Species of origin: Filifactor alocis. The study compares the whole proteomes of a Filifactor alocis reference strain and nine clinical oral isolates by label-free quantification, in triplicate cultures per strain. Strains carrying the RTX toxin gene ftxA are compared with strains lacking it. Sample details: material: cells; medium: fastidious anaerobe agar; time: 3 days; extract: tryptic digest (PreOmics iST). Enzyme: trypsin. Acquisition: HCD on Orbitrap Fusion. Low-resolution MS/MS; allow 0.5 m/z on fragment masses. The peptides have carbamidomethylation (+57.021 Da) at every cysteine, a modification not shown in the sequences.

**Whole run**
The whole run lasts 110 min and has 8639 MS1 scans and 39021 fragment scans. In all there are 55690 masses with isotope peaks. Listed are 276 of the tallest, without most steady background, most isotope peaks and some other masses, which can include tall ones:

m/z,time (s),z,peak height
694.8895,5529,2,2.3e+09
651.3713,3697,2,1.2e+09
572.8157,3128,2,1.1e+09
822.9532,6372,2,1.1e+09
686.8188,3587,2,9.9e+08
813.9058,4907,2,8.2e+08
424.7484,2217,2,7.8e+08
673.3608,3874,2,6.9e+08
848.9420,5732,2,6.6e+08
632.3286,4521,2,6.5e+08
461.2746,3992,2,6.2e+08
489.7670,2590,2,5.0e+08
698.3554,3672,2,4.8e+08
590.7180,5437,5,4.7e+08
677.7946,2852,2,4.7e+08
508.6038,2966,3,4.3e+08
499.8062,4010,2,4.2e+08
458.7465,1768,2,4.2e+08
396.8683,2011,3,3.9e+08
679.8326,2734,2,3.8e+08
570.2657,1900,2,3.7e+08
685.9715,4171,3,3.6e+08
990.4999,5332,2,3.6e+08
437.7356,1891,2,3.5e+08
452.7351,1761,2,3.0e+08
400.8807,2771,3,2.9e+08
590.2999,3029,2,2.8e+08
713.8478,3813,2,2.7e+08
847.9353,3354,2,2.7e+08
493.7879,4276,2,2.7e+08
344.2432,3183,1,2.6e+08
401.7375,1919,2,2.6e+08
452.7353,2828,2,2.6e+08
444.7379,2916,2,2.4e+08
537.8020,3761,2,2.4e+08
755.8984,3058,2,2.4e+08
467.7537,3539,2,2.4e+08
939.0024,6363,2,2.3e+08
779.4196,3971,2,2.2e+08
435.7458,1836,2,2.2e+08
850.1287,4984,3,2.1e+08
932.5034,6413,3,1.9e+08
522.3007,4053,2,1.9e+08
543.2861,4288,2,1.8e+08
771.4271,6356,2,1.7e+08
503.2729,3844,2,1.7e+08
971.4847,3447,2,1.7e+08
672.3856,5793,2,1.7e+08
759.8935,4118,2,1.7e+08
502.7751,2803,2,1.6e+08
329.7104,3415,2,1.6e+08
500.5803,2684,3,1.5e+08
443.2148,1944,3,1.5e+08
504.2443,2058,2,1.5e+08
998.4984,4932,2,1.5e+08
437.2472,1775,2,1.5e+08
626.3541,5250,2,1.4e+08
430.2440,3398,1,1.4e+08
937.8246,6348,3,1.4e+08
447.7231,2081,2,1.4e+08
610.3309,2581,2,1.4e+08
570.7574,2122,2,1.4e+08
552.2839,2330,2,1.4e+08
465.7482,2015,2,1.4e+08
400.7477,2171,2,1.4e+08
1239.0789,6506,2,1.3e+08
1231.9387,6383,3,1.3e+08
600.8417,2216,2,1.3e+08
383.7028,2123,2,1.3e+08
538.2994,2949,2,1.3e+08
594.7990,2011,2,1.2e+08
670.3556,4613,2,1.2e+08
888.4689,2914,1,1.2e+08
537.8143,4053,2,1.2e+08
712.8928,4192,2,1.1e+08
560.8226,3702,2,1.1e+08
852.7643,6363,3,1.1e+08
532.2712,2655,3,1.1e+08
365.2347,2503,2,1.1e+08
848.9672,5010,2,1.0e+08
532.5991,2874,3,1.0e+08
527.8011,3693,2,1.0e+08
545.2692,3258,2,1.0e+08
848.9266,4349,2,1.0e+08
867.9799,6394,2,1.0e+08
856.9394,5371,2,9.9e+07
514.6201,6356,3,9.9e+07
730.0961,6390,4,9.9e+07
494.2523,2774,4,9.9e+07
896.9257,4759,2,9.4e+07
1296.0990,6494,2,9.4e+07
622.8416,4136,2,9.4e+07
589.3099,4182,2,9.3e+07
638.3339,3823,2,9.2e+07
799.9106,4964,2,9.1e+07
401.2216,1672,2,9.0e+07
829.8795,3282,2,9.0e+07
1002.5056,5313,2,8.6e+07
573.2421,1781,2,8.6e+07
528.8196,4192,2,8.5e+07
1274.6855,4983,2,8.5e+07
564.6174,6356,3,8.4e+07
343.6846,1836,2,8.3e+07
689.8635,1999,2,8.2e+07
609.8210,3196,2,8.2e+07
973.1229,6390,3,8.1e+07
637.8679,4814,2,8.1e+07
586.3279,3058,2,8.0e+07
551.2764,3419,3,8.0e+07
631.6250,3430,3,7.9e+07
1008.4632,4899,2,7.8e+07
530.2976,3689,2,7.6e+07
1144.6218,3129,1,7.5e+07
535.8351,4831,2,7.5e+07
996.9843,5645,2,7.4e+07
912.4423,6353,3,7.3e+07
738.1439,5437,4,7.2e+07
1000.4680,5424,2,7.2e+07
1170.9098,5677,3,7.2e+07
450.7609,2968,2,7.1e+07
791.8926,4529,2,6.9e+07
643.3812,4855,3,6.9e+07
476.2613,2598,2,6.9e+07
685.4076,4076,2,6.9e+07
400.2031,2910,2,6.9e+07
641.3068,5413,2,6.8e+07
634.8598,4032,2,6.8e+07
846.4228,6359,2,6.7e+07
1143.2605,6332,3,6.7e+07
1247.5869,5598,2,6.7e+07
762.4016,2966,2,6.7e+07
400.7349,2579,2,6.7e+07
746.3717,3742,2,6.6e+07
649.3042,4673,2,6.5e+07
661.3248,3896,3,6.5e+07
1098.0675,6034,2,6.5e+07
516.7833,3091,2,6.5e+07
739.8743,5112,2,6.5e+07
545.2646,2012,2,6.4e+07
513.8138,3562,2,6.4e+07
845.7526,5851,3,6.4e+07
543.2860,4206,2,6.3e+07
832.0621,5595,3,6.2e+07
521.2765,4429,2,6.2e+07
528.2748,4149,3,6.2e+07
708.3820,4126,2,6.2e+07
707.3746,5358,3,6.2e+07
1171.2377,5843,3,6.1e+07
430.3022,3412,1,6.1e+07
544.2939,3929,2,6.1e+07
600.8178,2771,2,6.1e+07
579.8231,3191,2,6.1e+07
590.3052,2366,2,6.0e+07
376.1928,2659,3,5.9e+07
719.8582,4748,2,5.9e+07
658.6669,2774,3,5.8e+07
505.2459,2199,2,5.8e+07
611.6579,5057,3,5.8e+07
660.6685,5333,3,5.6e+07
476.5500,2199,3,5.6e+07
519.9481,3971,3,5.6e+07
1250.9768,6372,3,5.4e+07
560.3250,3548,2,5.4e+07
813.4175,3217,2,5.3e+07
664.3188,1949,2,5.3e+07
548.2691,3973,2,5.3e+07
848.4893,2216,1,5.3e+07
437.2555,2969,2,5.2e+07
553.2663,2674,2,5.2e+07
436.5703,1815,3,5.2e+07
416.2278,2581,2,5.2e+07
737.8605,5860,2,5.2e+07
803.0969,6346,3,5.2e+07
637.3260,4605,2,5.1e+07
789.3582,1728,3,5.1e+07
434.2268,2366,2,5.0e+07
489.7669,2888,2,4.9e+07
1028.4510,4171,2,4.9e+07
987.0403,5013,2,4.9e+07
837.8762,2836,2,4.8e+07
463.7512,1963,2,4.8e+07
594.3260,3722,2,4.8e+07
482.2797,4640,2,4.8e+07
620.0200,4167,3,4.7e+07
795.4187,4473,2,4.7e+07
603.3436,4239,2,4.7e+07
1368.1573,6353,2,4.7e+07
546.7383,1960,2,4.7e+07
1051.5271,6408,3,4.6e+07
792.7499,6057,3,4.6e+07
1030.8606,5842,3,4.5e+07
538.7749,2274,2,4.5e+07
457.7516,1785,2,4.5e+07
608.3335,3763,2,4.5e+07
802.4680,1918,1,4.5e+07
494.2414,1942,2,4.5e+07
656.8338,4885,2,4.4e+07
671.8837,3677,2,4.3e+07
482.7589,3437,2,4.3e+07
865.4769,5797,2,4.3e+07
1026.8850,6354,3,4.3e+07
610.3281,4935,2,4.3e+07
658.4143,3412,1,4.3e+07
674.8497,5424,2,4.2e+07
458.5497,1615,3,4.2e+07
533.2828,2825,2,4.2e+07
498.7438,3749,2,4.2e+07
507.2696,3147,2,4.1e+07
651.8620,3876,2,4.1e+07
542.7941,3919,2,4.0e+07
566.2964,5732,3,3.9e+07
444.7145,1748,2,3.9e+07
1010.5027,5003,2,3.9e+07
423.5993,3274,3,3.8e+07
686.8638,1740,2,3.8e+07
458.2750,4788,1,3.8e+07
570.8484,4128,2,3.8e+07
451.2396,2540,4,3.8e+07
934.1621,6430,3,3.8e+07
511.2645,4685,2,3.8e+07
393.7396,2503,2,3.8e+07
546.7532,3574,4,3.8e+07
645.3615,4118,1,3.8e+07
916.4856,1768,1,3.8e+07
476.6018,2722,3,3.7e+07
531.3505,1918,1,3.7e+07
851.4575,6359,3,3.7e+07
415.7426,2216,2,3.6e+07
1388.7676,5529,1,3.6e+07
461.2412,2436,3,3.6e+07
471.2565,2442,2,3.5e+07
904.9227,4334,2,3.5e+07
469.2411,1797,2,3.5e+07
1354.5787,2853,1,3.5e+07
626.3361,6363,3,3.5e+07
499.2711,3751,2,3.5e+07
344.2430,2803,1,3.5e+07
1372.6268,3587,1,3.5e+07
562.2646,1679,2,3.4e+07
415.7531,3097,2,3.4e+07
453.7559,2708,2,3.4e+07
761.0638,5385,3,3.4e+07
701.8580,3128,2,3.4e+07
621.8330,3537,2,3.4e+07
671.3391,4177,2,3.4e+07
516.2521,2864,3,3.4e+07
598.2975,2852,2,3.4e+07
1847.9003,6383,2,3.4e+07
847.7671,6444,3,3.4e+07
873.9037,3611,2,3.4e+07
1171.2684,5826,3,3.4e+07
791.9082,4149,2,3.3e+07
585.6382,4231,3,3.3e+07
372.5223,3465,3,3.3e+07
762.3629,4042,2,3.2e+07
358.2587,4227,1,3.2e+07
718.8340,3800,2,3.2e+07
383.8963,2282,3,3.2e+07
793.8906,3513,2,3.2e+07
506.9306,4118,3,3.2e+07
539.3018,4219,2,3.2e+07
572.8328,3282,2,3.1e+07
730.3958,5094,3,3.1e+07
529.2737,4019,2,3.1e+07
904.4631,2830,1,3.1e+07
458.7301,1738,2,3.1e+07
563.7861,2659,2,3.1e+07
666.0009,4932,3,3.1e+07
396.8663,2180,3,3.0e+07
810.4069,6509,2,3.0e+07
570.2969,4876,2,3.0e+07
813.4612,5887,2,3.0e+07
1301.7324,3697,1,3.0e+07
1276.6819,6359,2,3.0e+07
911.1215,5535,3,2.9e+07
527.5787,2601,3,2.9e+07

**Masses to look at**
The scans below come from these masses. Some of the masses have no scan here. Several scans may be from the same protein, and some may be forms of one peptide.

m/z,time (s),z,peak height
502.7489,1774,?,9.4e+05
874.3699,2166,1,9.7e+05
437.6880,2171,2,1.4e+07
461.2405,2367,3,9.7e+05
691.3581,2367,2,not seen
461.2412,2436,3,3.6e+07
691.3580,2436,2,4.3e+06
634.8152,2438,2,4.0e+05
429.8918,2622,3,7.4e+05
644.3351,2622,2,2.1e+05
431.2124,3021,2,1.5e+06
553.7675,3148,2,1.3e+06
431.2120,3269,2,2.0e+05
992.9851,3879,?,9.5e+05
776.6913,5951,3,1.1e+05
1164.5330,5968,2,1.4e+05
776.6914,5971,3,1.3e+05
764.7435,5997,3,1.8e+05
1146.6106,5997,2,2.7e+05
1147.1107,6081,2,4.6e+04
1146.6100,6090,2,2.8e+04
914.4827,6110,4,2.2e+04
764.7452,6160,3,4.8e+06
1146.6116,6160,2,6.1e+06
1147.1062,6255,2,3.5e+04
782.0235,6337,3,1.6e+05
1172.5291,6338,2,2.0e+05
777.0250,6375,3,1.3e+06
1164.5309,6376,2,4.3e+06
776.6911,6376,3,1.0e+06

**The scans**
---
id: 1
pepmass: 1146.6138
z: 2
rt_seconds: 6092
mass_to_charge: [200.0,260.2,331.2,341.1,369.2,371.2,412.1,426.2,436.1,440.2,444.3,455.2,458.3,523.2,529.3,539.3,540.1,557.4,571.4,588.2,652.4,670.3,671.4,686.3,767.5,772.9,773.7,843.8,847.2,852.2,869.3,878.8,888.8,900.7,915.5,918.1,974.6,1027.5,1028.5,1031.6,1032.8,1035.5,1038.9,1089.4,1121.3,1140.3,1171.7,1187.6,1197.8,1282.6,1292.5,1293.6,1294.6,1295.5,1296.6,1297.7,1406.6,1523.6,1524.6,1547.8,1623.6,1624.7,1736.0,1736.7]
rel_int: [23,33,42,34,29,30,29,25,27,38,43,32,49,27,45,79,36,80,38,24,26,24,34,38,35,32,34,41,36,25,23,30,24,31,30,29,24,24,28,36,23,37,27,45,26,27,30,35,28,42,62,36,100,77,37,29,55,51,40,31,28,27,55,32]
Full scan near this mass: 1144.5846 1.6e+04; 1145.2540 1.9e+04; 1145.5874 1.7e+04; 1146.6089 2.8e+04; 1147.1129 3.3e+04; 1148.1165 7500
Putative IDs: {"VVTSGIIVDNPGLLEVFDNYK": 0.99}
Identified fragments:
m/z 369.2: b4-18
m/z 426.2: b5-18
m/z 444.3: b5
m/z 529.3: a6
m/z 539.3: y4
m/z 540.1: y4 M+1
m/z 557.4: b6
m/z 652.4: b7-18
m/z 670.3: b7
m/z 686.3: y5
m/z 1027.5: y8
m/z 1197.8: y10
m/z 1294.6: y11
m/z 1295.5: y11 M+1
m/z 1523.6: y13
m/z 1524.6: y13 M+1
m/z 1736.0: y15

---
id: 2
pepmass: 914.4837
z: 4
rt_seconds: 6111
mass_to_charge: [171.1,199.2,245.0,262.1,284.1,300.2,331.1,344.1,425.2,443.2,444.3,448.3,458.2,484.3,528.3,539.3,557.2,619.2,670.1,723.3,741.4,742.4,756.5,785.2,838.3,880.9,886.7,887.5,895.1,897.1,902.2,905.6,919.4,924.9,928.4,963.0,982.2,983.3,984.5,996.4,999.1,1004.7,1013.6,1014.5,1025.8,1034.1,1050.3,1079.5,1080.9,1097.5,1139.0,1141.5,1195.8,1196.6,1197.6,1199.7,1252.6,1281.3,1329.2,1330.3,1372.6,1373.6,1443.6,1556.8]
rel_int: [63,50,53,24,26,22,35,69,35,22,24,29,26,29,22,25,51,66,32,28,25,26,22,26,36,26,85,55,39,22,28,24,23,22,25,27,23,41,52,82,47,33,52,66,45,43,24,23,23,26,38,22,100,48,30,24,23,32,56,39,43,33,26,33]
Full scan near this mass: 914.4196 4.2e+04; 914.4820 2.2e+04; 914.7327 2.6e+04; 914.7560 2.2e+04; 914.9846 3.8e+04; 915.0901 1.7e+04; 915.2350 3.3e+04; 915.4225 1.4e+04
Putative IDs: {"VVTSGIIVDNPGLLEVFDNYKIAVVADDVAHESR": 0.90}
Identified fragments:
m/z 171.1: a2
m/z 199.2: b2
m/z 262.1: y2
m/z 300.2: b3
m/z 444.3: b5
m/z 528.3: y4
m/z 539.3: b6-18
m/z 557.2: b6
m/z 741.4: a8
m/z 886.7: y24(3+)
m/z 928.4: y8
m/z 963.0: y26(3+)
m/z 999.1: y9
m/z 1139.0: y20(2+)
m/z 1195.8: y21(2+)
m/z 1252.6: y22(2+)
m/z 1329.2: y24(2+)
m/z 1443.6: y26(2+)

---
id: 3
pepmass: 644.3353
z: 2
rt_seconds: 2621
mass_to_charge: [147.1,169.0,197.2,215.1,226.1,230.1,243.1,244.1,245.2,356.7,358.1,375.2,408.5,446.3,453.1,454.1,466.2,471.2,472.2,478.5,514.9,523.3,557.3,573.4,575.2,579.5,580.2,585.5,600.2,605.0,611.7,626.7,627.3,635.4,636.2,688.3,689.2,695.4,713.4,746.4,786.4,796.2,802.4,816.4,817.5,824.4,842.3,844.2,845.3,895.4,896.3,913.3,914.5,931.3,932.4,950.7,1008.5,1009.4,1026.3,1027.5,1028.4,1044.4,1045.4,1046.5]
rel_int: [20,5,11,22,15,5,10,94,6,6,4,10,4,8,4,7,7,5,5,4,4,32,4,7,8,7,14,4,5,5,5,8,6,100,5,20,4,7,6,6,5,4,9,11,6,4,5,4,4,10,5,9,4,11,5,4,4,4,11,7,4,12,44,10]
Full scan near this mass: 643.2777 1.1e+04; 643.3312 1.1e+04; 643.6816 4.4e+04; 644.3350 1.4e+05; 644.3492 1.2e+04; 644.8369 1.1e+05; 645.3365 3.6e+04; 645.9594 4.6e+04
Putative IDs: {"ELNDKLEAMPK": 0.99}
Identified fragments:
m/z 147.1: y1
m/z 215.1: a2
m/z 226.1: y2-18
m/z 243.1: b2
m/z 244.1: y2
m/z 358.1: y3-17
m/z 375.2: y3
m/z 446.3: y4
m/z 454.1: b4-18
m/z 466.2: y8(2+)
m/z 523.3: y9(2+)
m/z 557.3: y5-18
m/z 575.2: y5
m/z 580.2: y10(2+)
m/z 600.2: b5
m/z 635.4: prec-18(2+)
m/z 688.3: y6
m/z 689.2: y6 M+1
m/z 695.4: b6-18
m/z 713.4: b6
m/z 816.4: y7
m/z 817.5: y7 M+1
m/z 824.4: b7-18
m/z 842.3: b7
m/z 895.4: b8-18
m/z 913.3: b8
m/z 931.3: y8
m/z 932.4: y8 M+1
m/z 1026.3: b9-18
m/z 1044.4: b9
m/z 1045.4: y9
m/z 1046.5: y9 M+1

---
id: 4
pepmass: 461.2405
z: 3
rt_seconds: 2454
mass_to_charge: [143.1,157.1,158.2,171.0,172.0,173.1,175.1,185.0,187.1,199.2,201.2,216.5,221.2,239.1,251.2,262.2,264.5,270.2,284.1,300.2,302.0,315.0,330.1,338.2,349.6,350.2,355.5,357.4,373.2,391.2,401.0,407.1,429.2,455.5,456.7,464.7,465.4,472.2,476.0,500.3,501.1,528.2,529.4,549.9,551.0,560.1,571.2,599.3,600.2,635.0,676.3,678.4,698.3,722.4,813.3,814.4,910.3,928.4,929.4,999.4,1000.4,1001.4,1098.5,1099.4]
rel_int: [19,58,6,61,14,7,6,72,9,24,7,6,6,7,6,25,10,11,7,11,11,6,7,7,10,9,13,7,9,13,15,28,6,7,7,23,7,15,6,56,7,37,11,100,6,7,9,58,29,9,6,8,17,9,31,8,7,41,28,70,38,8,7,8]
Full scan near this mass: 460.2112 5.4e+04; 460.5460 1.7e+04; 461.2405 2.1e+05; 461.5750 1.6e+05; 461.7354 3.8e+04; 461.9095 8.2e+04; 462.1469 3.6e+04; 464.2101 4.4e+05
Against scan 2, this peptide measures about 2273.21 Da lighter. Recurring here: scan 2's y2, y4, y8 and y9.
Putative IDs: {"IAVVADDVAHESR": 0.99}
Identified fragments:
m/z 157.1: a2 or y1-18
m/z 175.1: y1
m/z 185.0: b2
m/z 262.2: y2
m/z 264.5: y4(2+)
m/z 284.1: b3
m/z 300.2: y5(2+)
m/z 349.6: y6(2+)
m/z 373.2: y3-18
m/z 391.2: y3
m/z 407.1: y7(2+)
m/z 464.7: y8(2+)
m/z 500.3: y9(2+)
m/z 528.2: y4
m/z 529.4: y4 M+1
m/z 549.9: y10(2+)
m/z 599.3: y5
m/z 600.2: y5 M+1
m/z 635.0: y12(2+)
m/z 698.3: y6
m/z 813.3: y7
m/z 814.4: y7 M+1
m/z 928.4: y8
m/z 929.4: y8 M+1
m/z 999.4: y9
m/z 1000.4: y9 M+1
m/z 1098.5: y10

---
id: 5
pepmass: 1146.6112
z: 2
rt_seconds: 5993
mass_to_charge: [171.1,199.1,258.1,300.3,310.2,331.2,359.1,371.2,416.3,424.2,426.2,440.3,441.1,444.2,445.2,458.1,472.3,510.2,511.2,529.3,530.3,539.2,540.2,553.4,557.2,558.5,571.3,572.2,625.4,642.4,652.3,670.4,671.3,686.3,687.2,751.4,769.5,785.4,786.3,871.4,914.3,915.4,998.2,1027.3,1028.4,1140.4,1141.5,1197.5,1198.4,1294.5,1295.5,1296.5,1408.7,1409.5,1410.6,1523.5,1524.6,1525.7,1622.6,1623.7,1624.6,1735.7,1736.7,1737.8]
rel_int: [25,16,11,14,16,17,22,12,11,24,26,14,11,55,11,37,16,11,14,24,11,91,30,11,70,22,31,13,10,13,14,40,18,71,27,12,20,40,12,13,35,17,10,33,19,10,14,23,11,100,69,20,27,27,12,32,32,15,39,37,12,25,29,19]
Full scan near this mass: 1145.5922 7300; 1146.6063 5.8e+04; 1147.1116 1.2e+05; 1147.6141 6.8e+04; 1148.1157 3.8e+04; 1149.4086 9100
The same precursor as scan 1, but 2 min earlier. The peaks in common include that scan's b7, y4, y5, y8, y10, y11, y13 and y15.
Putative IDs: {"VVTSGIIVDNPGLLEVFDNYK": 0.99}
Identified fragments:
m/z 171.1: a2
m/z 199.1: b2
m/z 300.3: b3
m/z 310.2: y2
m/z 359.1: a4
m/z 416.3: a5
m/z 424.2: y3
m/z 426.2: b5-18
m/z 444.2: b5
m/z 445.2: b5 M+1
m/z 529.3: a6
m/z 539.2: y4
m/z 540.2: y4 M+1
m/z 557.2: b6
m/z 642.4: a7
m/z 652.3: b7-18
m/z 670.4: b7
m/z 671.3: b7 M+1
m/z 686.3: y5
m/z 687.2: y5 M+1
m/z 751.4: b8-18
m/z 769.5: b8
m/z 785.4: y6
m/z 786.3: y6 M+1
m/z 914.3: y7
m/z 915.4: y7 M+1
m/z 998.2: b10
m/z 1027.3: y8
m/z 1028.4: y8 M+1
m/z 1140.4: y9
m/z 1197.5: y10
m/z 1198.4: y10 M+1
m/z 1294.5: y11
m/z 1295.5: y11 M+1
m/z 1408.7: y12
m/z 1409.5: y12 M+1
m/z 1523.5: y13
m/z 1524.6: y13 M+1
m/z 1622.6: y14
m/z 1623.7: y14 M+1
m/z 1735.7: y15
m/z 1736.7: y15 M+1

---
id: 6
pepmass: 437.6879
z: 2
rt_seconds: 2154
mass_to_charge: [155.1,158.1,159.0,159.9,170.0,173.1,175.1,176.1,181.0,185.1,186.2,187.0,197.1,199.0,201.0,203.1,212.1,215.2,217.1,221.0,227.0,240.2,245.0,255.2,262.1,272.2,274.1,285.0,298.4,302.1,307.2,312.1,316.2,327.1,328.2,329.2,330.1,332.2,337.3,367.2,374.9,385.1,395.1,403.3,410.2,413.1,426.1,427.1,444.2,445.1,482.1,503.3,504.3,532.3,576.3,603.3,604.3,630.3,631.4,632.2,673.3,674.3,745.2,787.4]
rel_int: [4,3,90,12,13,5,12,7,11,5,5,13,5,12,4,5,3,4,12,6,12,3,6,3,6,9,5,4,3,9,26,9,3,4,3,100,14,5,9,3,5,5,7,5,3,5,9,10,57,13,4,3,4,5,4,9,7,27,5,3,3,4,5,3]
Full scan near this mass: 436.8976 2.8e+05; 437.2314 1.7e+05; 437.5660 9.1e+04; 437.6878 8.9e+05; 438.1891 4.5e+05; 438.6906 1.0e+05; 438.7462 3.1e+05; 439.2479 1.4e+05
Putative IDs: {"EDWDGPR": 0.99}
Identified fragments:
m/z 158.1: y1-17
m/z 159.0: immonium W
m/z 175.1: y1
m/z 217.1: a2
m/z 227.0: b2-18
m/z 245.0: b2
m/z 255.2: y2-17
m/z 272.2: y2
m/z 312.1: y3-17
m/z 329.2: y3
m/z 413.1: b3-18
m/z 426.1: y4-18
m/z 444.2: y4
m/z 445.1: y4 M+1
m/z 603.3: b5
m/z 630.3: y5
m/z 631.4: y5 M+1
m/z 745.2: y6

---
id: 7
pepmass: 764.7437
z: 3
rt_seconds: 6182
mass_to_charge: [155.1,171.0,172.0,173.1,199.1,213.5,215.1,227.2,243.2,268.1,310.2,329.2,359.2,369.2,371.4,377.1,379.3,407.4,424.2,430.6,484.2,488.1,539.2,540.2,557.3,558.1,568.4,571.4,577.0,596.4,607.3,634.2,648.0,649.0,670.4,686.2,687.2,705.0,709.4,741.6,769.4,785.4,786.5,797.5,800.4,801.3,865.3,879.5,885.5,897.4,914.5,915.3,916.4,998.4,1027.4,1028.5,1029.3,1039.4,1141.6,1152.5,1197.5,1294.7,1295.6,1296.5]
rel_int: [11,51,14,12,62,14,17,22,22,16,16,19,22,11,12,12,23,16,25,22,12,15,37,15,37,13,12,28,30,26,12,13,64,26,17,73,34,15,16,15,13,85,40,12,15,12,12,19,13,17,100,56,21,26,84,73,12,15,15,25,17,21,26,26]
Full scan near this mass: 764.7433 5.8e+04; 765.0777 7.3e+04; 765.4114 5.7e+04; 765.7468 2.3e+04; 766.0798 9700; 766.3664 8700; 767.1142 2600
The same neutral mass as scan 5, at another charge, but 3 min later. The peaks in common include scan 5's y3, y4, y5, y6, y7, y8, y10 and y11.
Putative IDs: {"VVTSGIIVDNPGLLEVFDNYK": 0.99}
Identified fragments:
m/z 171.0: a2
m/z 199.1: b2
m/z 310.2: y2
m/z 359.2: a4
m/z 369.2: b4-18
m/z 424.2: y3
m/z 539.2: y4
m/z 540.2: y4 M+1
m/z 557.3: b6
m/z 558.1: b6 M+1
m/z 577.0: b12(2+)
m/z 648.0: y11(2+)
m/z 670.4: b7
m/z 686.2: y5
m/z 687.2: y5 M+1
m/z 705.0: y12(2+)
m/z 769.4: b8
m/z 785.4: y6
m/z 786.5: y6 M+1
m/z 897.4: y7-17
m/z 914.5: y7
m/z 915.3: y7 M+1
m/z 998.4: b10
m/z 1027.4: y8
m/z 1152.5: b12
m/z 1197.5: y10
m/z 1294.7: y11

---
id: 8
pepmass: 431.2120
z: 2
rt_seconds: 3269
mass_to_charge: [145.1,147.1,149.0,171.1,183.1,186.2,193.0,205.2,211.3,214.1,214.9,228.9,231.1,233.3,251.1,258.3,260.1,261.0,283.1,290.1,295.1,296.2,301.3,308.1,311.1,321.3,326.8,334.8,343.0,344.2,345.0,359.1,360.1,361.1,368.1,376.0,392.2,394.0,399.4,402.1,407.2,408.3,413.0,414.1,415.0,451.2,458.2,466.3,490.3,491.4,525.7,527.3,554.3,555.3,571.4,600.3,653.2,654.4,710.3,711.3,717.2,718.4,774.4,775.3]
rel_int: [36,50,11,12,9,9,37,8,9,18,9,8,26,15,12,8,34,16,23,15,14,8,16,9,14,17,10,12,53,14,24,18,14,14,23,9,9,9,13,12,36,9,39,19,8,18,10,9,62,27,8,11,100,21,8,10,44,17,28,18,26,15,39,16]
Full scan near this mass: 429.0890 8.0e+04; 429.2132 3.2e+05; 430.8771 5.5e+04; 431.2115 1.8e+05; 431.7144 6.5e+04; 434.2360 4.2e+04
Putative IDs: {"SGYFM(ox)LK": 0.99}
Identified fragments:
m/z 145.1: b2
m/z 147.1: y1
m/z 260.1: y2
m/z 290.1: b3-18
m/z 308.1: b3
m/z 407.2: y3
m/z 408.3: y3 M+1
m/z 554.3: y4
m/z 555.3: y4 M+1
m/z 717.2: y5
m/z 718.4: y5 M+1
m/z 774.4: y6
m/z 775.3: y6 M+1

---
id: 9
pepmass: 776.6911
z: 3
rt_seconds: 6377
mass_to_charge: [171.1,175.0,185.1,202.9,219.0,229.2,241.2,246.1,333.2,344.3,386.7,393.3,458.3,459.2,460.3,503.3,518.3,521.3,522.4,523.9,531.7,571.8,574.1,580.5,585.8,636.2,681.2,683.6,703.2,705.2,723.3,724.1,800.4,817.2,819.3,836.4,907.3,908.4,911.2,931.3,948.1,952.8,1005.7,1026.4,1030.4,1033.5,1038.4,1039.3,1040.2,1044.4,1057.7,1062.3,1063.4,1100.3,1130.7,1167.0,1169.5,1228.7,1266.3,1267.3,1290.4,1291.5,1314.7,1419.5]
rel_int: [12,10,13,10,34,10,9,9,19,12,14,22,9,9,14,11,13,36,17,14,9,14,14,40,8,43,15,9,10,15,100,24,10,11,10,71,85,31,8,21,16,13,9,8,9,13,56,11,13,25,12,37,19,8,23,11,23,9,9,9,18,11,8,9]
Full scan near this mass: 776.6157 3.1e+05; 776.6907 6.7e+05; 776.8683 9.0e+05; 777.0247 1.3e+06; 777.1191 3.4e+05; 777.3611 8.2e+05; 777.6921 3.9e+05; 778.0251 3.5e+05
Putative IDs: {"IDIDM(ox)TIEDPMMALSDQFAR": 0.99}
Identified fragments:
m/z 175.0: y1
m/z 246.1: y2
m/z 393.3: y3
m/z 521.3: y4
m/z 522.4: y4 M+1
m/z 580.5: b10(2+)
m/z 585.8: y10(2+)
m/z 636.2: y5
m/z 705.2: b6
m/z 723.3: y6
m/z 724.1: y6 M+1
m/z 819.3: y7-17
m/z 836.4: y7
m/z 907.3: y8
m/z 908.4: y8 M+1
m/z 1038.4: y9
m/z 1039.3: y9 M+1
m/z 1044.4: b9-18
m/z 1062.3: b9
m/z 1063.4: b9 M+1
m/z 1169.5: y10
m/z 1266.3: y11
m/z 1267.3: y11 M+1
m/z 1290.4: b11
m/z 1291.5: b11 M+1

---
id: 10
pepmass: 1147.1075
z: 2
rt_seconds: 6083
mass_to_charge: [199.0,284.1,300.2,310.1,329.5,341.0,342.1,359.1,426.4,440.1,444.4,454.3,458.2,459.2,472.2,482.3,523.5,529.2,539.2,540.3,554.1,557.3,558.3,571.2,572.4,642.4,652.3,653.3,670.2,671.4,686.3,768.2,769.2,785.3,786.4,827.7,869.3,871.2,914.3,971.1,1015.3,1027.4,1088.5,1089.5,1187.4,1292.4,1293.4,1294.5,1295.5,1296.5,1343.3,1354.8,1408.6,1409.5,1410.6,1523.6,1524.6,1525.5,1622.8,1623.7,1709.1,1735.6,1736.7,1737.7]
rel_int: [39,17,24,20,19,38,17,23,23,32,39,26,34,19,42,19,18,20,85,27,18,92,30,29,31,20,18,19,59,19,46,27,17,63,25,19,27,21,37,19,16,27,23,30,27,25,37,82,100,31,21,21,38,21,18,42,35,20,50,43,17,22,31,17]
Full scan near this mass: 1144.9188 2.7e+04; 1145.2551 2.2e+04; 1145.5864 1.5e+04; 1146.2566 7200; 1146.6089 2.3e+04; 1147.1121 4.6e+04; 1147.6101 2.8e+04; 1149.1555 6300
Putative IDs: {"VVTSGIIVDNPGLLEVFDNYK via the M+1 peak": 0.50, "VVTSGIIVDN(deam)PGLLEVFDNYK": 0.40}
Identified fragments under the best match:
m/z 199.0: b2
m/z 300.2: b3
m/z 310.1: y2
m/z 359.1: a4
m/z 444.4: b5
m/z 529.2: a6
m/z 539.2: y4
m/z 540.3: y4 M+1
m/z 557.3: b6
m/z 558.3: b6 M+1
m/z 642.4: a7
m/z 652.3: b7-18
m/z 670.2: b7
m/z 671.4: b7 M+1
m/z 686.3: y5
m/z 768.2: y6-17
m/z 785.3: y6
m/z 786.4: y6 M+1
m/z 914.3: y7
m/z 1027.4: y8
m/z 1294.5: y11
m/z 1408.6: y12
m/z 1409.5: y12 M+1
m/z 1523.6: y13
m/z 1524.6: y13 M+1
m/z 1622.8: y14
m/z 1623.7: y14 M+1
m/z 1735.6: y15

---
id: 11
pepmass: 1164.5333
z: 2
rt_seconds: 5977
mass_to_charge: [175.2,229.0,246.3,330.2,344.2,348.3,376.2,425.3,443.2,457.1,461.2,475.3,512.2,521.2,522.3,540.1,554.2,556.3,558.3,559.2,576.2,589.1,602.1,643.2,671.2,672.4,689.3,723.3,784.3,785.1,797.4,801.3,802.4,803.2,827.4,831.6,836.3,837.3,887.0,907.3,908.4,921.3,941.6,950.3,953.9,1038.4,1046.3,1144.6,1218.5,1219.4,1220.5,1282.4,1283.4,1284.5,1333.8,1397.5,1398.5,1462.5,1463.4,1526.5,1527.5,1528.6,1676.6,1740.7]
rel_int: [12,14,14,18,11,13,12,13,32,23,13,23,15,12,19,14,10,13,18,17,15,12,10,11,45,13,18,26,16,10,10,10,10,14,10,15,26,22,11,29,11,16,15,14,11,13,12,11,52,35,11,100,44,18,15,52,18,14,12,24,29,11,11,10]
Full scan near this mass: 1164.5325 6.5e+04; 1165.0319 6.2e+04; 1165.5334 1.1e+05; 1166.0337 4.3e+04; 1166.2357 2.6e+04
Same neutral mass as scan 9, in a different charge state, but 7 min earlier. A modification may sit on another residue here, which would move the fragments between the two sites. The peaks in common include that scan's y4, y6, y7, y8 and y9.
Putative IDs: {"IDIDMTIEDPM(ox)MALSDQFAR": 0.85, "IDIDMTIEDPMM(ox)ALSDQFAR": 0.15}
Too few site-determining ions to place the modification firmly.
Identified fragments under the best match:
m/z 229.0: b2
m/z 376.2: y3-17
m/z 457.1: b4
m/z 521.2: y4
m/z 671.2: b6-18
m/z 672.4: b6-18 M+1
m/z 689.3: b6
m/z 723.3: y6
m/z 784.3: b7-18
m/z 785.1: b7-18 M+1
m/z 836.3: y7
m/z 907.3: y8
m/z 908.4: y8 M+1
m/z 1038.4: y9
m/z 1046.3: b9
m/z 1282.4: y11
m/z 1283.4: y11 M+1
m/z 1397.5: y12
m/z 1398.5: y12 M+1
m/z 1526.5: y13
m/z 1740.7: y15

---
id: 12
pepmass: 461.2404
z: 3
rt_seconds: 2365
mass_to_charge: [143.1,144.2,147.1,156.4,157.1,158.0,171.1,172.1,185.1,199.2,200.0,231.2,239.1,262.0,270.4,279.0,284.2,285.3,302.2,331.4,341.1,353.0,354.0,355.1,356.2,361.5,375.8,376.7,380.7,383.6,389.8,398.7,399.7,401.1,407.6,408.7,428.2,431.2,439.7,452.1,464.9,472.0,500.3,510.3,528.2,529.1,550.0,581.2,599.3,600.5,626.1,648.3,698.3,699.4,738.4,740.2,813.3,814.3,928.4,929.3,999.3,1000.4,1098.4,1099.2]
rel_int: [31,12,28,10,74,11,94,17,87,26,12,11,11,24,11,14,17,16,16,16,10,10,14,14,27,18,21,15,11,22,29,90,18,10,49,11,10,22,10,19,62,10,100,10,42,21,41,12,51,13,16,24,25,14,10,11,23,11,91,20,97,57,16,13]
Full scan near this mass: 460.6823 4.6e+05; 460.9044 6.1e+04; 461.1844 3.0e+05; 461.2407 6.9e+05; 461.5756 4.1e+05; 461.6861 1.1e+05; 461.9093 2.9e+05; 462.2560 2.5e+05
Same precursor as scan 4. Recurring here: that scan's y7, y7(2+), y8, y8(2+), y9, y9(2+), y10 and y10(2+).
Putative IDs: {"IAVVADDVAHESR": 0.99}
Identified fragments:
m/z 157.1: a2 or y1-18
m/z 185.1: b2
m/z 262.0: y2
m/z 284.2: b3
m/z 407.6: y7(2+)
m/z 428.2: b9(2+)
m/z 464.9: y8(2+)
m/z 500.3: y9(2+)
m/z 510.3: y4-18
m/z 528.2: y4
m/z 550.0: y10(2+)
m/z 599.3: y5
m/z 698.3: y6
m/z 699.4: y6 M+1
m/z 813.3: y7
m/z 814.3: y7 M+1
m/z 928.4: y8
m/z 929.3: y8 M+1
m/z 999.3: y9
m/z 1000.4: y9 M+1
m/z 1098.4: y10
m/z 1099.2: y10 M+1

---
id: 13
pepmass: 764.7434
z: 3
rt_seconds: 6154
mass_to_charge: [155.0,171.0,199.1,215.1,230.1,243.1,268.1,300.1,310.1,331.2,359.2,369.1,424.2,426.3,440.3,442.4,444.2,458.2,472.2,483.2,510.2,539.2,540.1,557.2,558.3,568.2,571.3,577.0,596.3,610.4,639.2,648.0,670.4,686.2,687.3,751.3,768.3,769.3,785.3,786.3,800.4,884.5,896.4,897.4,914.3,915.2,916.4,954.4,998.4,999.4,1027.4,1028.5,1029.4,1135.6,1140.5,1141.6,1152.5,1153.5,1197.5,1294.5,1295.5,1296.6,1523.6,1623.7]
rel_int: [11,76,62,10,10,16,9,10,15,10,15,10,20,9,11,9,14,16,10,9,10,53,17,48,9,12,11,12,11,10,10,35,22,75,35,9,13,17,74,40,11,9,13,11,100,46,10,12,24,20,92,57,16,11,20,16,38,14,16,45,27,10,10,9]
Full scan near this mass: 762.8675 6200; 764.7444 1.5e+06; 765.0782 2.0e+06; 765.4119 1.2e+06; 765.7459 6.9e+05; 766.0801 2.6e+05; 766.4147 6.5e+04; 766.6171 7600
The same neutral mass as scan 5, in a different charge state, but 3 min later. Recurring here: scan 5's y5, y6, y7, y8, y9, y10, y11 and y13.
Putative IDs: {"VVTSGIIVDNPGLLEVFDNYK": 0.99}
Identified fragments:
m/z 171.0: a2
m/z 199.1: b2
m/z 300.1: b3
m/z 310.1: y2
m/z 369.1: b4-18
m/z 424.2: y3
m/z 444.2: b5
m/z 539.2: y4
m/z 540.1: y4 M+1
m/z 557.2: b6
m/z 558.3: b6 M+1
m/z 577.0: b12(2+)
m/z 648.0: y11(2+)
m/z 670.4: b7
m/z 686.2: y5
m/z 687.3: y5 M+1
m/z 751.3: b8-18
m/z 768.3: y6-17
m/z 769.3: b8
m/z 785.3: y6
m/z 786.3: y6 M+1
m/z 884.5: b9
m/z 896.4: y7-18
m/z 914.3: y7
m/z 915.2: y7 M+1
m/z 998.4: b10
m/z 1027.4: y8
m/z 1028.5: y8 M+1
m/z 1140.5: y9
m/z 1141.6: y9 M+1
m/z 1152.5: b12
m/z 1153.5: b12 M+1
m/z 1197.5: y10
m/z 1294.5: y11
m/z 1295.5: y11 M+1
m/z 1523.6: y13

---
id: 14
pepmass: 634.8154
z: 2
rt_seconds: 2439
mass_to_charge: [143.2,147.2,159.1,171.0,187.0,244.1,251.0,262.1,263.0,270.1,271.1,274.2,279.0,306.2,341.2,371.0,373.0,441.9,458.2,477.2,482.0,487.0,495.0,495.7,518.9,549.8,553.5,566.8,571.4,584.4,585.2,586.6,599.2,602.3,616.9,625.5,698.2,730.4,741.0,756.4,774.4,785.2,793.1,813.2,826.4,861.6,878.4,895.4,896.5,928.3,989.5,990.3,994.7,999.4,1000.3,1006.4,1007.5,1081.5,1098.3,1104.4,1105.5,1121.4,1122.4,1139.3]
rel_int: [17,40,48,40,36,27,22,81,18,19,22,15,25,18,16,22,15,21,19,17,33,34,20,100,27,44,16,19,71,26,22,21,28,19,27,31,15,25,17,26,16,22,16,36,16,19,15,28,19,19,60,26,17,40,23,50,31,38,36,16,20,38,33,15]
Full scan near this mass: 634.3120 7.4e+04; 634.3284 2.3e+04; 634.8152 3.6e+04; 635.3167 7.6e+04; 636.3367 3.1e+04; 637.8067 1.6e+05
Compared with scan 12, this peptide measures about 113.08 Da lighter. Recurring here: that scan's y2, y5, y6, y7, y8, y9, y10 and y10(2+). Moved by the same mass: that scan's b3 to 171.0 (b2 here).
Putative IDs: {"AVVADDVAHESR": 0.99}
Identified fragments:
m/z 143.2: a2
m/z 171.0: b2
m/z 244.1: y2-18
m/z 262.1: y2
m/z 270.1: b3
m/z 341.2: b4
m/z 373.0: y3-18
m/z 549.8: y10(2+)
m/z 571.4: b6
m/z 599.2: y5
m/z 625.5: prec-18(2+)
m/z 698.2: y6
m/z 813.2: y7
m/z 878.4: b9
m/z 928.3: y8
m/z 989.5: b10-18
m/z 990.3: b10-18 M+1
m/z 999.4: y9
m/z 1000.3: y9 M+1
m/z 1098.3: y10

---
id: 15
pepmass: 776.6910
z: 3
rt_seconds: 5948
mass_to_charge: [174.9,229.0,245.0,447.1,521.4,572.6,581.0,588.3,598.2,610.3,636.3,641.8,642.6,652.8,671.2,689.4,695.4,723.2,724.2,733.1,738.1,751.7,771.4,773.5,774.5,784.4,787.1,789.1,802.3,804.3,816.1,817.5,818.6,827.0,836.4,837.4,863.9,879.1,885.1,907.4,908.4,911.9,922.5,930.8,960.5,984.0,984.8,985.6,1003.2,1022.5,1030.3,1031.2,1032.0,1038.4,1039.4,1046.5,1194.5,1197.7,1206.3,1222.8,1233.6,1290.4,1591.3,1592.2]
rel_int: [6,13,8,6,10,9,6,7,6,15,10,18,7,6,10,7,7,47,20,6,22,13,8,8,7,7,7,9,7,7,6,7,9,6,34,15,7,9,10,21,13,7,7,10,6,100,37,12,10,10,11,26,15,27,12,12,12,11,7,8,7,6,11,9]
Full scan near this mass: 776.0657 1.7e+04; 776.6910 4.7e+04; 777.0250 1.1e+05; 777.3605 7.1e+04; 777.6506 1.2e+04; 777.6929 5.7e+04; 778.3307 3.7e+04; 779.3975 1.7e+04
Same precursor as scan 9, but 7 min earlier. A modification may sit on another residue here, which would move the fragments between the two sites. The peaks in common include that scan's b11, y1, y4, y5, y6, y7, y8 and y9.
Putative IDs: {"IDIDMTIEDPM(ox)MALSDQFAR": 0.90, "IDIDMTIEDPMM(ox)ALSDQFAR": 0.05}
Too few site-determining ions to place the modification firmly.
Identified fragments under the best match:
m/z 174.9: y1
m/z 521.4: y4
m/z 572.6: b10(2+)
m/z 588.3: b5
m/z 636.3: y5
m/z 641.8: y11(2+)
m/z 671.2: b6-18
m/z 689.4: b6
m/z 723.2: y6
m/z 724.2: y6 M+1
m/z 738.1: b13-18(2+)
m/z 784.4: b7-18
m/z 802.3: b7
m/z 836.4: y7
m/z 837.4: y7 M+1
m/z 907.4: y8
m/z 908.4: y8 M+1
m/z 1038.4: y9
m/z 1039.4: y9 M+1
m/z 1046.5: b9
m/z 1290.4: b11

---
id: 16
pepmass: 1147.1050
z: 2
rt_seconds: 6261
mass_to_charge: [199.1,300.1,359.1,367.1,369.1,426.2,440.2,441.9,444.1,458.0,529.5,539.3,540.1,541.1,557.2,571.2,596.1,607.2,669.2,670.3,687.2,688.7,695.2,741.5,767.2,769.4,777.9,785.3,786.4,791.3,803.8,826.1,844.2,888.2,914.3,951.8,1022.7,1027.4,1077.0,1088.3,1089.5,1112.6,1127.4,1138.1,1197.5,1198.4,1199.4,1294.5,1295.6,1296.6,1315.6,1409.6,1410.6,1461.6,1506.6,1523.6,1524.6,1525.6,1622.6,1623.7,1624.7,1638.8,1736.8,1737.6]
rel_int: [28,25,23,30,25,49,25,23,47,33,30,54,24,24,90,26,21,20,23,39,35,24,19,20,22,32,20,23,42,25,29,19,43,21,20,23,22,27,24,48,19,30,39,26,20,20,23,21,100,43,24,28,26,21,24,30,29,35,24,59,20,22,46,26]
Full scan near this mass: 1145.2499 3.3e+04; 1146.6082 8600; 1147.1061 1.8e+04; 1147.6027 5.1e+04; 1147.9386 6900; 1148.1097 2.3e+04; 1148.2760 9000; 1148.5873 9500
Putative IDs: {"VVTSGIIVDN(deam)PGLLEVFDNYK": 0.45, "VVTSGIIVDNPGLLEVFDN(deam)YK": 0.30}
Too few site-determining ions to place the modification firmly.
Identified fragments under the best match:
m/z 199.1: b2
m/z 300.1: b3
m/z 359.1: a4
m/z 369.1: b4-18
m/z 426.2: b5-18
m/z 444.1: b5
m/z 539.3: y4 or b6-18
m/z 557.2: b6
m/z 669.2: y5-17
m/z 670.3: b7
m/z 769.4: b8
m/z 785.3: y6
m/z 914.3: y7
m/z 1027.4: y8
m/z 1138.1: prec-18(2+)
m/z 1197.5: y10
m/z 1294.5: y11
m/z 1409.6: y12
m/z 1410.6: y12 M+1
m/z 1506.6: y13-18
m/z 1524.6: y13
m/z 1525.6: y13 M+1
m/z 1623.7: y14
m/z 1624.7: y14 M+1
m/z 1736.8: y15
m/z 1737.6: y15 M+1

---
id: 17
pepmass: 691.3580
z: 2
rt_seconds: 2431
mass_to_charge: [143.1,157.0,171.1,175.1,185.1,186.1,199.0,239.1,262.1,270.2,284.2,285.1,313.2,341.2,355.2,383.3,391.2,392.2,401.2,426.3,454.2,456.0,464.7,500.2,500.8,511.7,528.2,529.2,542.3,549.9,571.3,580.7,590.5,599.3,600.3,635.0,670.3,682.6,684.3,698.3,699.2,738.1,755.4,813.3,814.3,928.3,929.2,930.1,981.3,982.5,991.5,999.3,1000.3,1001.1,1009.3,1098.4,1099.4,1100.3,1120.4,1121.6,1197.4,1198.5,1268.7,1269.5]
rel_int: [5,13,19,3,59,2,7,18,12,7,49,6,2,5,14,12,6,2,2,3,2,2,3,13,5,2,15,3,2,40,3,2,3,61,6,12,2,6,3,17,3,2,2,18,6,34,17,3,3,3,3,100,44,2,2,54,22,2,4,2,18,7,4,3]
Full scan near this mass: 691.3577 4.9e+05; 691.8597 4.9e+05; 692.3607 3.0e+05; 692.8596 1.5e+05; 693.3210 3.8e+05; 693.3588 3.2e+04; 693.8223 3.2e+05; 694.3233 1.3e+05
The same neutral mass as scan 4, in a different charge state and at about the same time. Recurring here: scan 4's y7, y8, y8(2+), y9, y9(2+), y10, y10(2+) and y12(2+).
Putative IDs: {"IAVVADDVAHESR": 0.99}
Identified fragments:
m/z 157.0: y1-18 or a2
m/z 175.1: y1
m/z 185.1: b2
m/z 262.1: y2
m/z 284.2: b3
m/z 355.2: a4
m/z 383.3: b4
m/z 391.2: y3
m/z 392.2: y3 M+1
m/z 426.3: a5
m/z 454.2: b5
m/z 464.7: y8(2+)
m/z 500.2: y9(2+)
m/z 528.2: y4
m/z 529.2: y4 M+1
m/z 549.9: y10(2+)
m/z 599.3: y5 or y11(2+)
m/z 635.0: y12(2+)
m/z 684.3: b7
m/z 698.3: y6
m/z 699.2: y6 M+1
m/z 813.3: y7
m/z 814.3: y7 M+1
m/z 928.3: y8
m/z 929.2: y8 M+1
m/z 981.3: y9-18
m/z 991.5: b10
m/z 999.3: y9
m/z 1000.3: y9 M+1
m/z 1098.4: y10
m/z 1099.4: y10 M+1
m/z 1120.4: b11
m/z 1121.6: b11 M+1
m/z 1197.4: y11
m/z 1198.5: y11 M+1
m/z 1268.7: y12
m/z 1269.5: y12 M+1

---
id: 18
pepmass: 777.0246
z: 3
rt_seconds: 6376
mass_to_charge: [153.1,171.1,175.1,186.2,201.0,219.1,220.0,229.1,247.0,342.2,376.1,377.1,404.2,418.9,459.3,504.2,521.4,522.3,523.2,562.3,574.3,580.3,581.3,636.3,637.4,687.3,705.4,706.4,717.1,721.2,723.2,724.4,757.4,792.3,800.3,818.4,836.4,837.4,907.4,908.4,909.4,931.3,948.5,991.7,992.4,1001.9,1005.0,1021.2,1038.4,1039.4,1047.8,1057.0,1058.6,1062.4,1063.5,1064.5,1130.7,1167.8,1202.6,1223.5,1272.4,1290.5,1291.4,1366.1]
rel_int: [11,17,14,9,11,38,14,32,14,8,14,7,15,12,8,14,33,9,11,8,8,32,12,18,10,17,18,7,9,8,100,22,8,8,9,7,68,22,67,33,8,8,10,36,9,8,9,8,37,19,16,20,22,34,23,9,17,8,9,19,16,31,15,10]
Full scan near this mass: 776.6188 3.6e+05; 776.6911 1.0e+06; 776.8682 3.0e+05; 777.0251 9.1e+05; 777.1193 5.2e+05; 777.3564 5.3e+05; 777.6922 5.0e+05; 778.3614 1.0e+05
Putative IDs: {"IDIDM(ox)TIEDPMMALSDQFAR via the M+1 peak": 0.98}
Identified fragments:
m/z 175.1: y1
m/z 201.0: a2
m/z 229.1: b2
m/z 342.2: b3
m/z 376.1: y3-17
m/z 418.9: y7(2+)
m/z 504.2: y4-17
m/z 521.4: y4
m/z 522.3: y4 M+1
m/z 580.3: b10(2+)
m/z 636.3: y5
m/z 637.4: y5 M+1
m/z 687.3: b6-18
m/z 705.4: b6 or y6-18
m/z 723.2: y6
m/z 724.4: y6 M+1
m/z 800.3: b7-18
m/z 836.4: y7
m/z 837.4: y7 M+1
m/z 907.4: y8
m/z 908.4: y8 M+1
m/z 1038.4: y9
m/z 1039.4: y9 M+1
m/z 1062.4: b9
m/z 1063.5: b9 M+1
m/z 1290.5: b11
m/z 1291.4: b11 M+1

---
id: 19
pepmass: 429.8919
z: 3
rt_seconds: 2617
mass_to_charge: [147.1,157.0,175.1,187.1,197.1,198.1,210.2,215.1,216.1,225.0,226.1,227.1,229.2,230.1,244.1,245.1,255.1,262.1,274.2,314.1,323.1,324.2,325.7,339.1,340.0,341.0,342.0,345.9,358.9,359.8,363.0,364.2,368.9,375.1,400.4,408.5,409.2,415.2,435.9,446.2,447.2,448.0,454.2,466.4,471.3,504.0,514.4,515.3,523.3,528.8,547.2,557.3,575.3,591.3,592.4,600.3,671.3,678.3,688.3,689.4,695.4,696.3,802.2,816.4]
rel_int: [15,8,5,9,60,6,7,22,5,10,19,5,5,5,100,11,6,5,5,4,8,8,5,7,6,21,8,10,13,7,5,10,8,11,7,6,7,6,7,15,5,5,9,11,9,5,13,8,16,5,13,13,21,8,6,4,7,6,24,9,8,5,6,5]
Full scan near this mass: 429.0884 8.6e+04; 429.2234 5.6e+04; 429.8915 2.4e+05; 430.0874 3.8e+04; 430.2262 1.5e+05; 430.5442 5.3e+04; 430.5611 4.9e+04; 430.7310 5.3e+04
Same neutral mass as scan 3, at another charge and at about the same time. Recurring here: that scan's y1, y2, y3, y4, y5, y6, y7 and y8(2+).
Putative IDs: {"ELNDKLEAMPK": 0.99}
Identified fragments:
m/z 147.1: y1
m/z 215.1: a2
m/z 226.1: y2-18 or b2-17
m/z 244.1: y2
m/z 375.1: y3
m/z 446.2: y4
m/z 447.2: y4 M+1
m/z 454.2: b4-18
m/z 466.4: y8(2+)
m/z 557.3: y5-18
m/z 575.3: y5
m/z 600.3: b5
m/z 688.3: y6
m/z 689.4: y6 M+1
m/z 695.4: b6-18
m/z 816.4: y7

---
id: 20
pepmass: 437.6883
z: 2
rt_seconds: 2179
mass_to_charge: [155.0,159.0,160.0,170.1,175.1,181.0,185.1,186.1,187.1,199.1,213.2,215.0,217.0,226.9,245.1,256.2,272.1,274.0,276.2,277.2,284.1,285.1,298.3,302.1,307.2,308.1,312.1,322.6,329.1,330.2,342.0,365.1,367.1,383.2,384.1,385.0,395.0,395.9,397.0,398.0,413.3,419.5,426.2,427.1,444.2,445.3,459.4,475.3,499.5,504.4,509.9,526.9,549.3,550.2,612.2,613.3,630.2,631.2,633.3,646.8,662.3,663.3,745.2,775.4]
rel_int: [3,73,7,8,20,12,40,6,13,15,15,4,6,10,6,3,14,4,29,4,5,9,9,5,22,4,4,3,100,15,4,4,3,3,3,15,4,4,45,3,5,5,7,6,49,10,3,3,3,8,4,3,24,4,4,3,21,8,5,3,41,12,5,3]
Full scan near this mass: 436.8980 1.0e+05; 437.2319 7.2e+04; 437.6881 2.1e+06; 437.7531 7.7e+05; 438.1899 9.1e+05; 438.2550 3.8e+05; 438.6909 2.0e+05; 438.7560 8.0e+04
Same precursor as scan 6 and at about the same time. The peaks in common include that scan's b2, y1, y2, y3, y4, y5 and y6.
Putative IDs: {"EDWDGPR": 0.99}
Identified fragments:
m/z 159.0: immonium W
m/z 175.1: y1
m/z 217.0: a2
m/z 226.9: b2-18
m/z 245.1: b2
m/z 272.1: y2
m/z 312.1: y3-17
m/z 329.1: y3
m/z 426.2: y4-18
m/z 444.2: y4
m/z 445.3: y4 M+1
m/z 612.2: y5-18
m/z 630.2: y5
m/z 631.2: y5 M+1
m/z 745.2: y6

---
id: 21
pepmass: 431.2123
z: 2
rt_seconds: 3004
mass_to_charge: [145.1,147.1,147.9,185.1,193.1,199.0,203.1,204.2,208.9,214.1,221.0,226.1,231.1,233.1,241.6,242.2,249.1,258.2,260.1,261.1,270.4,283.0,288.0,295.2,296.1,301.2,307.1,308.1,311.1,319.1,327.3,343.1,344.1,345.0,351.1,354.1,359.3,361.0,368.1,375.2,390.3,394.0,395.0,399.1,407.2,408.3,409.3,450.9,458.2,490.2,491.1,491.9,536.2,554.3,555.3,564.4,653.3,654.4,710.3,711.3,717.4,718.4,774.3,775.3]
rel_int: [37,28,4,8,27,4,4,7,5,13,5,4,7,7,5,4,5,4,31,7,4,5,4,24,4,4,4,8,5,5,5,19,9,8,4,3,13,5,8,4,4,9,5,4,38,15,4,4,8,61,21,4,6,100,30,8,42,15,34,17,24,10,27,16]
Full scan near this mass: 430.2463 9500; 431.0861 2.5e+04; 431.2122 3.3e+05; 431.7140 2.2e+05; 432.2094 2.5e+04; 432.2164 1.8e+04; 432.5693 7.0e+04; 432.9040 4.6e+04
Same precursor as scan 8, but 4 min earlier. Shared peaks include scan 8's b2, b3, y1, y2, y3, y4, y5 and y6.
Putative IDs: {"SGYFM(ox)LK": 0.99}
Identified fragments:
m/z 145.1: b2
m/z 147.1: y1
m/z 242.2: y2-18
m/z 260.1: y2
m/z 308.1: b3
m/z 359.3: y5(2+)
m/z 390.3: y3-17
m/z 407.2: y3
m/z 408.3: y3 M+1
m/z 536.2: y4-18
m/z 554.3: y4
m/z 555.3: y4 M+1
m/z 717.4: y5
m/z 718.4: y5 M+1
m/z 774.3: y6
m/z 775.3: y6 M+1

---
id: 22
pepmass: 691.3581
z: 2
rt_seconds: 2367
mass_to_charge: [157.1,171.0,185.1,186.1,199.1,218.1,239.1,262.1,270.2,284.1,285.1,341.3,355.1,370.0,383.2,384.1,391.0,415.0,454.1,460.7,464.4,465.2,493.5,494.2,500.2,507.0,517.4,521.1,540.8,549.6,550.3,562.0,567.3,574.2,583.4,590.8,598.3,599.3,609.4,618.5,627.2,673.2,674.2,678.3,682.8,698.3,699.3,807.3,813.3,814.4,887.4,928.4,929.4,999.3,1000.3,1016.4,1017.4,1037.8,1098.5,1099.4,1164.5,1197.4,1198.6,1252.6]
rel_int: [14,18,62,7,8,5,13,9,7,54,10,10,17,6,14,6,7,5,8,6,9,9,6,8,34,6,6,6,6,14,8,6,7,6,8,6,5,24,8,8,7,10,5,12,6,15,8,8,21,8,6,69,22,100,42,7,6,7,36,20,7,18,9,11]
The same precursor as scan 17. The peaks in common include scan 17's y6, y7, y8, y9, y9(2+), y10, y10(2+) and y11.
Putative IDs: {"IAVVADDVAHESR": 0.99}
Identified fragments:
m/z 157.1: a2 or y1-18
m/z 185.1: b2
m/z 262.1: y2
m/z 284.1: b3
m/z 355.1: a4
m/z 383.2: b4
m/z 391.0: y3
m/z 465.2: y8(2+)
m/z 500.2: y9(2+)
m/z 549.6: y10(2+)
m/z 599.3: y5 or y11(2+)
m/z 698.3: y6
m/z 699.3: y6 M+1
m/z 813.3: y7
m/z 814.4: y7 M+1
m/z 928.4: y8
m/z 929.4: y8 M+1
m/z 999.3: y9
m/z 1000.3: y9 M+1
m/z 1098.5: y10
m/z 1099.4: y10 M+1
m/z 1197.4: y11
m/z 1198.6: y11 M+1

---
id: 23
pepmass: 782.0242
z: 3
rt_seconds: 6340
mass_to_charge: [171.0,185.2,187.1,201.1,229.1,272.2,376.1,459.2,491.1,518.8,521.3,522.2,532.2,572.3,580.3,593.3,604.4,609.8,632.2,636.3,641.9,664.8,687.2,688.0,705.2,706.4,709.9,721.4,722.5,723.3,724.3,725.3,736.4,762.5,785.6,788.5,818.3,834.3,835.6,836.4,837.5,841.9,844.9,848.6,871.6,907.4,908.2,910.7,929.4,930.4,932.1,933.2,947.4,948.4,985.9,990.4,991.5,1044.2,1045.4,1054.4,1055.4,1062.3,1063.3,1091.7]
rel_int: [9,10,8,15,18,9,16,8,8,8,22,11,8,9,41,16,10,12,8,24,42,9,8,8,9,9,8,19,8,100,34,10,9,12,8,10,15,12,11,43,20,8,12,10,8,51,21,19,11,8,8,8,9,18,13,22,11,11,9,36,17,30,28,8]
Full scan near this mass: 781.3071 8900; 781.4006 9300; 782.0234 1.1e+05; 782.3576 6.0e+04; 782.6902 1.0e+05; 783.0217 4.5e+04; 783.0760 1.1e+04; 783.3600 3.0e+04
Relative to scan 11, this peptide measures about 16.00 Da heavier. The peaks in common include scan 11's y4, y6, y7 and y8. Moved by the same mass: scan 11's b6 to 705.2, b9 to 1062.3, y9 to 1054.4.
Putative IDs: {"IDIDM(ox)TIEDPMM(ox)ALSDQFAR": 0.90, "IDIDM(ox)TIEDPM(ox)MALSDQFAR": 0.10}
Too few site-determining ions to place the modification firmly.
Identified fragments under the best match:
m/z 201.1: a2
m/z 229.1: b2 or y2-17
m/z 376.1: y3-17
m/z 521.3: y4
m/z 580.3: b10(2+)
m/z 593.3: y10(2+)
m/z 604.4: b5
m/z 636.3: y5
m/z 641.9: y11(2+)
m/z 687.2: b6-18
m/z 705.2: b6
m/z 723.3: y6
m/z 724.3: y6 M+1
m/z 818.3: b7
m/z 836.4: y7
m/z 837.5: y7 M+1
m/z 907.4: y8
m/z 908.2: y8 M+1
m/z 929.4: b8-18
m/z 930.4: b8-18 M+1
m/z 947.4: b8
m/z 1054.4: y9
m/z 1055.4: y9 M+1
m/z 1062.3: b9

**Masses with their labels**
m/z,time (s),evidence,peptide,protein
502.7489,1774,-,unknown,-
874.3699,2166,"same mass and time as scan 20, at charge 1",EDWDGPR,hgdB
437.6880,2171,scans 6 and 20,EDWDGPR,hgdB
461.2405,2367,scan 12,IAVVADDVAHESR,hgdB
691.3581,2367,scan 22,IAVVADDVAHESR,hgdB
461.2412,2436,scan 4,IAVVADDVAHESR,hgdB
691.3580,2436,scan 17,IAVVADDVAHESR,hgdB
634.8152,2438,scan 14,AVVADDVAHESR,hgdB
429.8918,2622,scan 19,ELNDKLEAMPK,hgdB
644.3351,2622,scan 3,ELNDKLEAMPK,hgdB
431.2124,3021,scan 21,SGYFM(ox)LK,hgdB
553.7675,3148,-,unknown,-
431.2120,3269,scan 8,SGYFM(ox)LK,hgdB
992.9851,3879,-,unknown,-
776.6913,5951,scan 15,IDIDMTIEDPM(ox)MALSDQFAR (site uncertain),hgdB
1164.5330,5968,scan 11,IDIDMTIEDPM(ox)MALSDQFAR (site uncertain),hgdB
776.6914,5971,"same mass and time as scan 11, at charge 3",IDIDMTIEDPM(ox)MALSDQFAR (site uncertain),hgdB
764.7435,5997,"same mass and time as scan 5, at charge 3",VVTSGIIVDNPGLLEVFDNYK,hgdB
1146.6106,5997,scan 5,VVTSGIIVDNPGLLEVFDNYK,hgdB
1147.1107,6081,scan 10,VVTSGIIVDNPGLLEVFDNYK via the M+1 peak (modification uncertain),hgdB
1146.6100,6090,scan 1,VVTSGIIVDNPGLLEVFDNYK,hgdB
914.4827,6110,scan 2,VVTSGIIVDNPGLLEVFDNYKIAVVADDVAHESR,hgdB
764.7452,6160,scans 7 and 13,VVTSGIIVDNPGLLEVFDNYK,hgdB
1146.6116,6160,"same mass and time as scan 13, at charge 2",VVTSGIIVDNPGLLEVFDNYK,hgdB
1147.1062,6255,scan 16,VVTSGIIVDN(deam)PGLLEVFDNYK (only a guess),"hgdB, if the peptide is right"
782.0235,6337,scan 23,IDIDM(ox)TIEDPMM(ox)ALSDQFAR (site uncertain),hgdB
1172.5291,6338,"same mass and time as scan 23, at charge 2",IDIDM(ox)TIEDPMM(ox)ALSDQFAR (site uncertain),hgdB
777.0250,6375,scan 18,IDIDM(ox)TIEDPMMALSDQFAR via the M+1 peak,hgdB
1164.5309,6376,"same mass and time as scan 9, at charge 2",IDIDM(ox)TIEDPMMALSDQFAR,hgdB
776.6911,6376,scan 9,IDIDM(ox)TIEDPMMALSDQFAR,hgdB

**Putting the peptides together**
- Scans 1, 2, 3, 4, 5, 6, 7, 8, 9, 10, 11, 12, 13, 14, 15, 17, 18, 19, 20, 21, 22 and 23: 8 peptides of 2-hydroxyglutaryl-CoA dehydratase D-component (hgdB, D6GTN6). These scans cover residues 202-208, 217-268 and 272-291 of its 382 residues. Scan 16 may belong here too.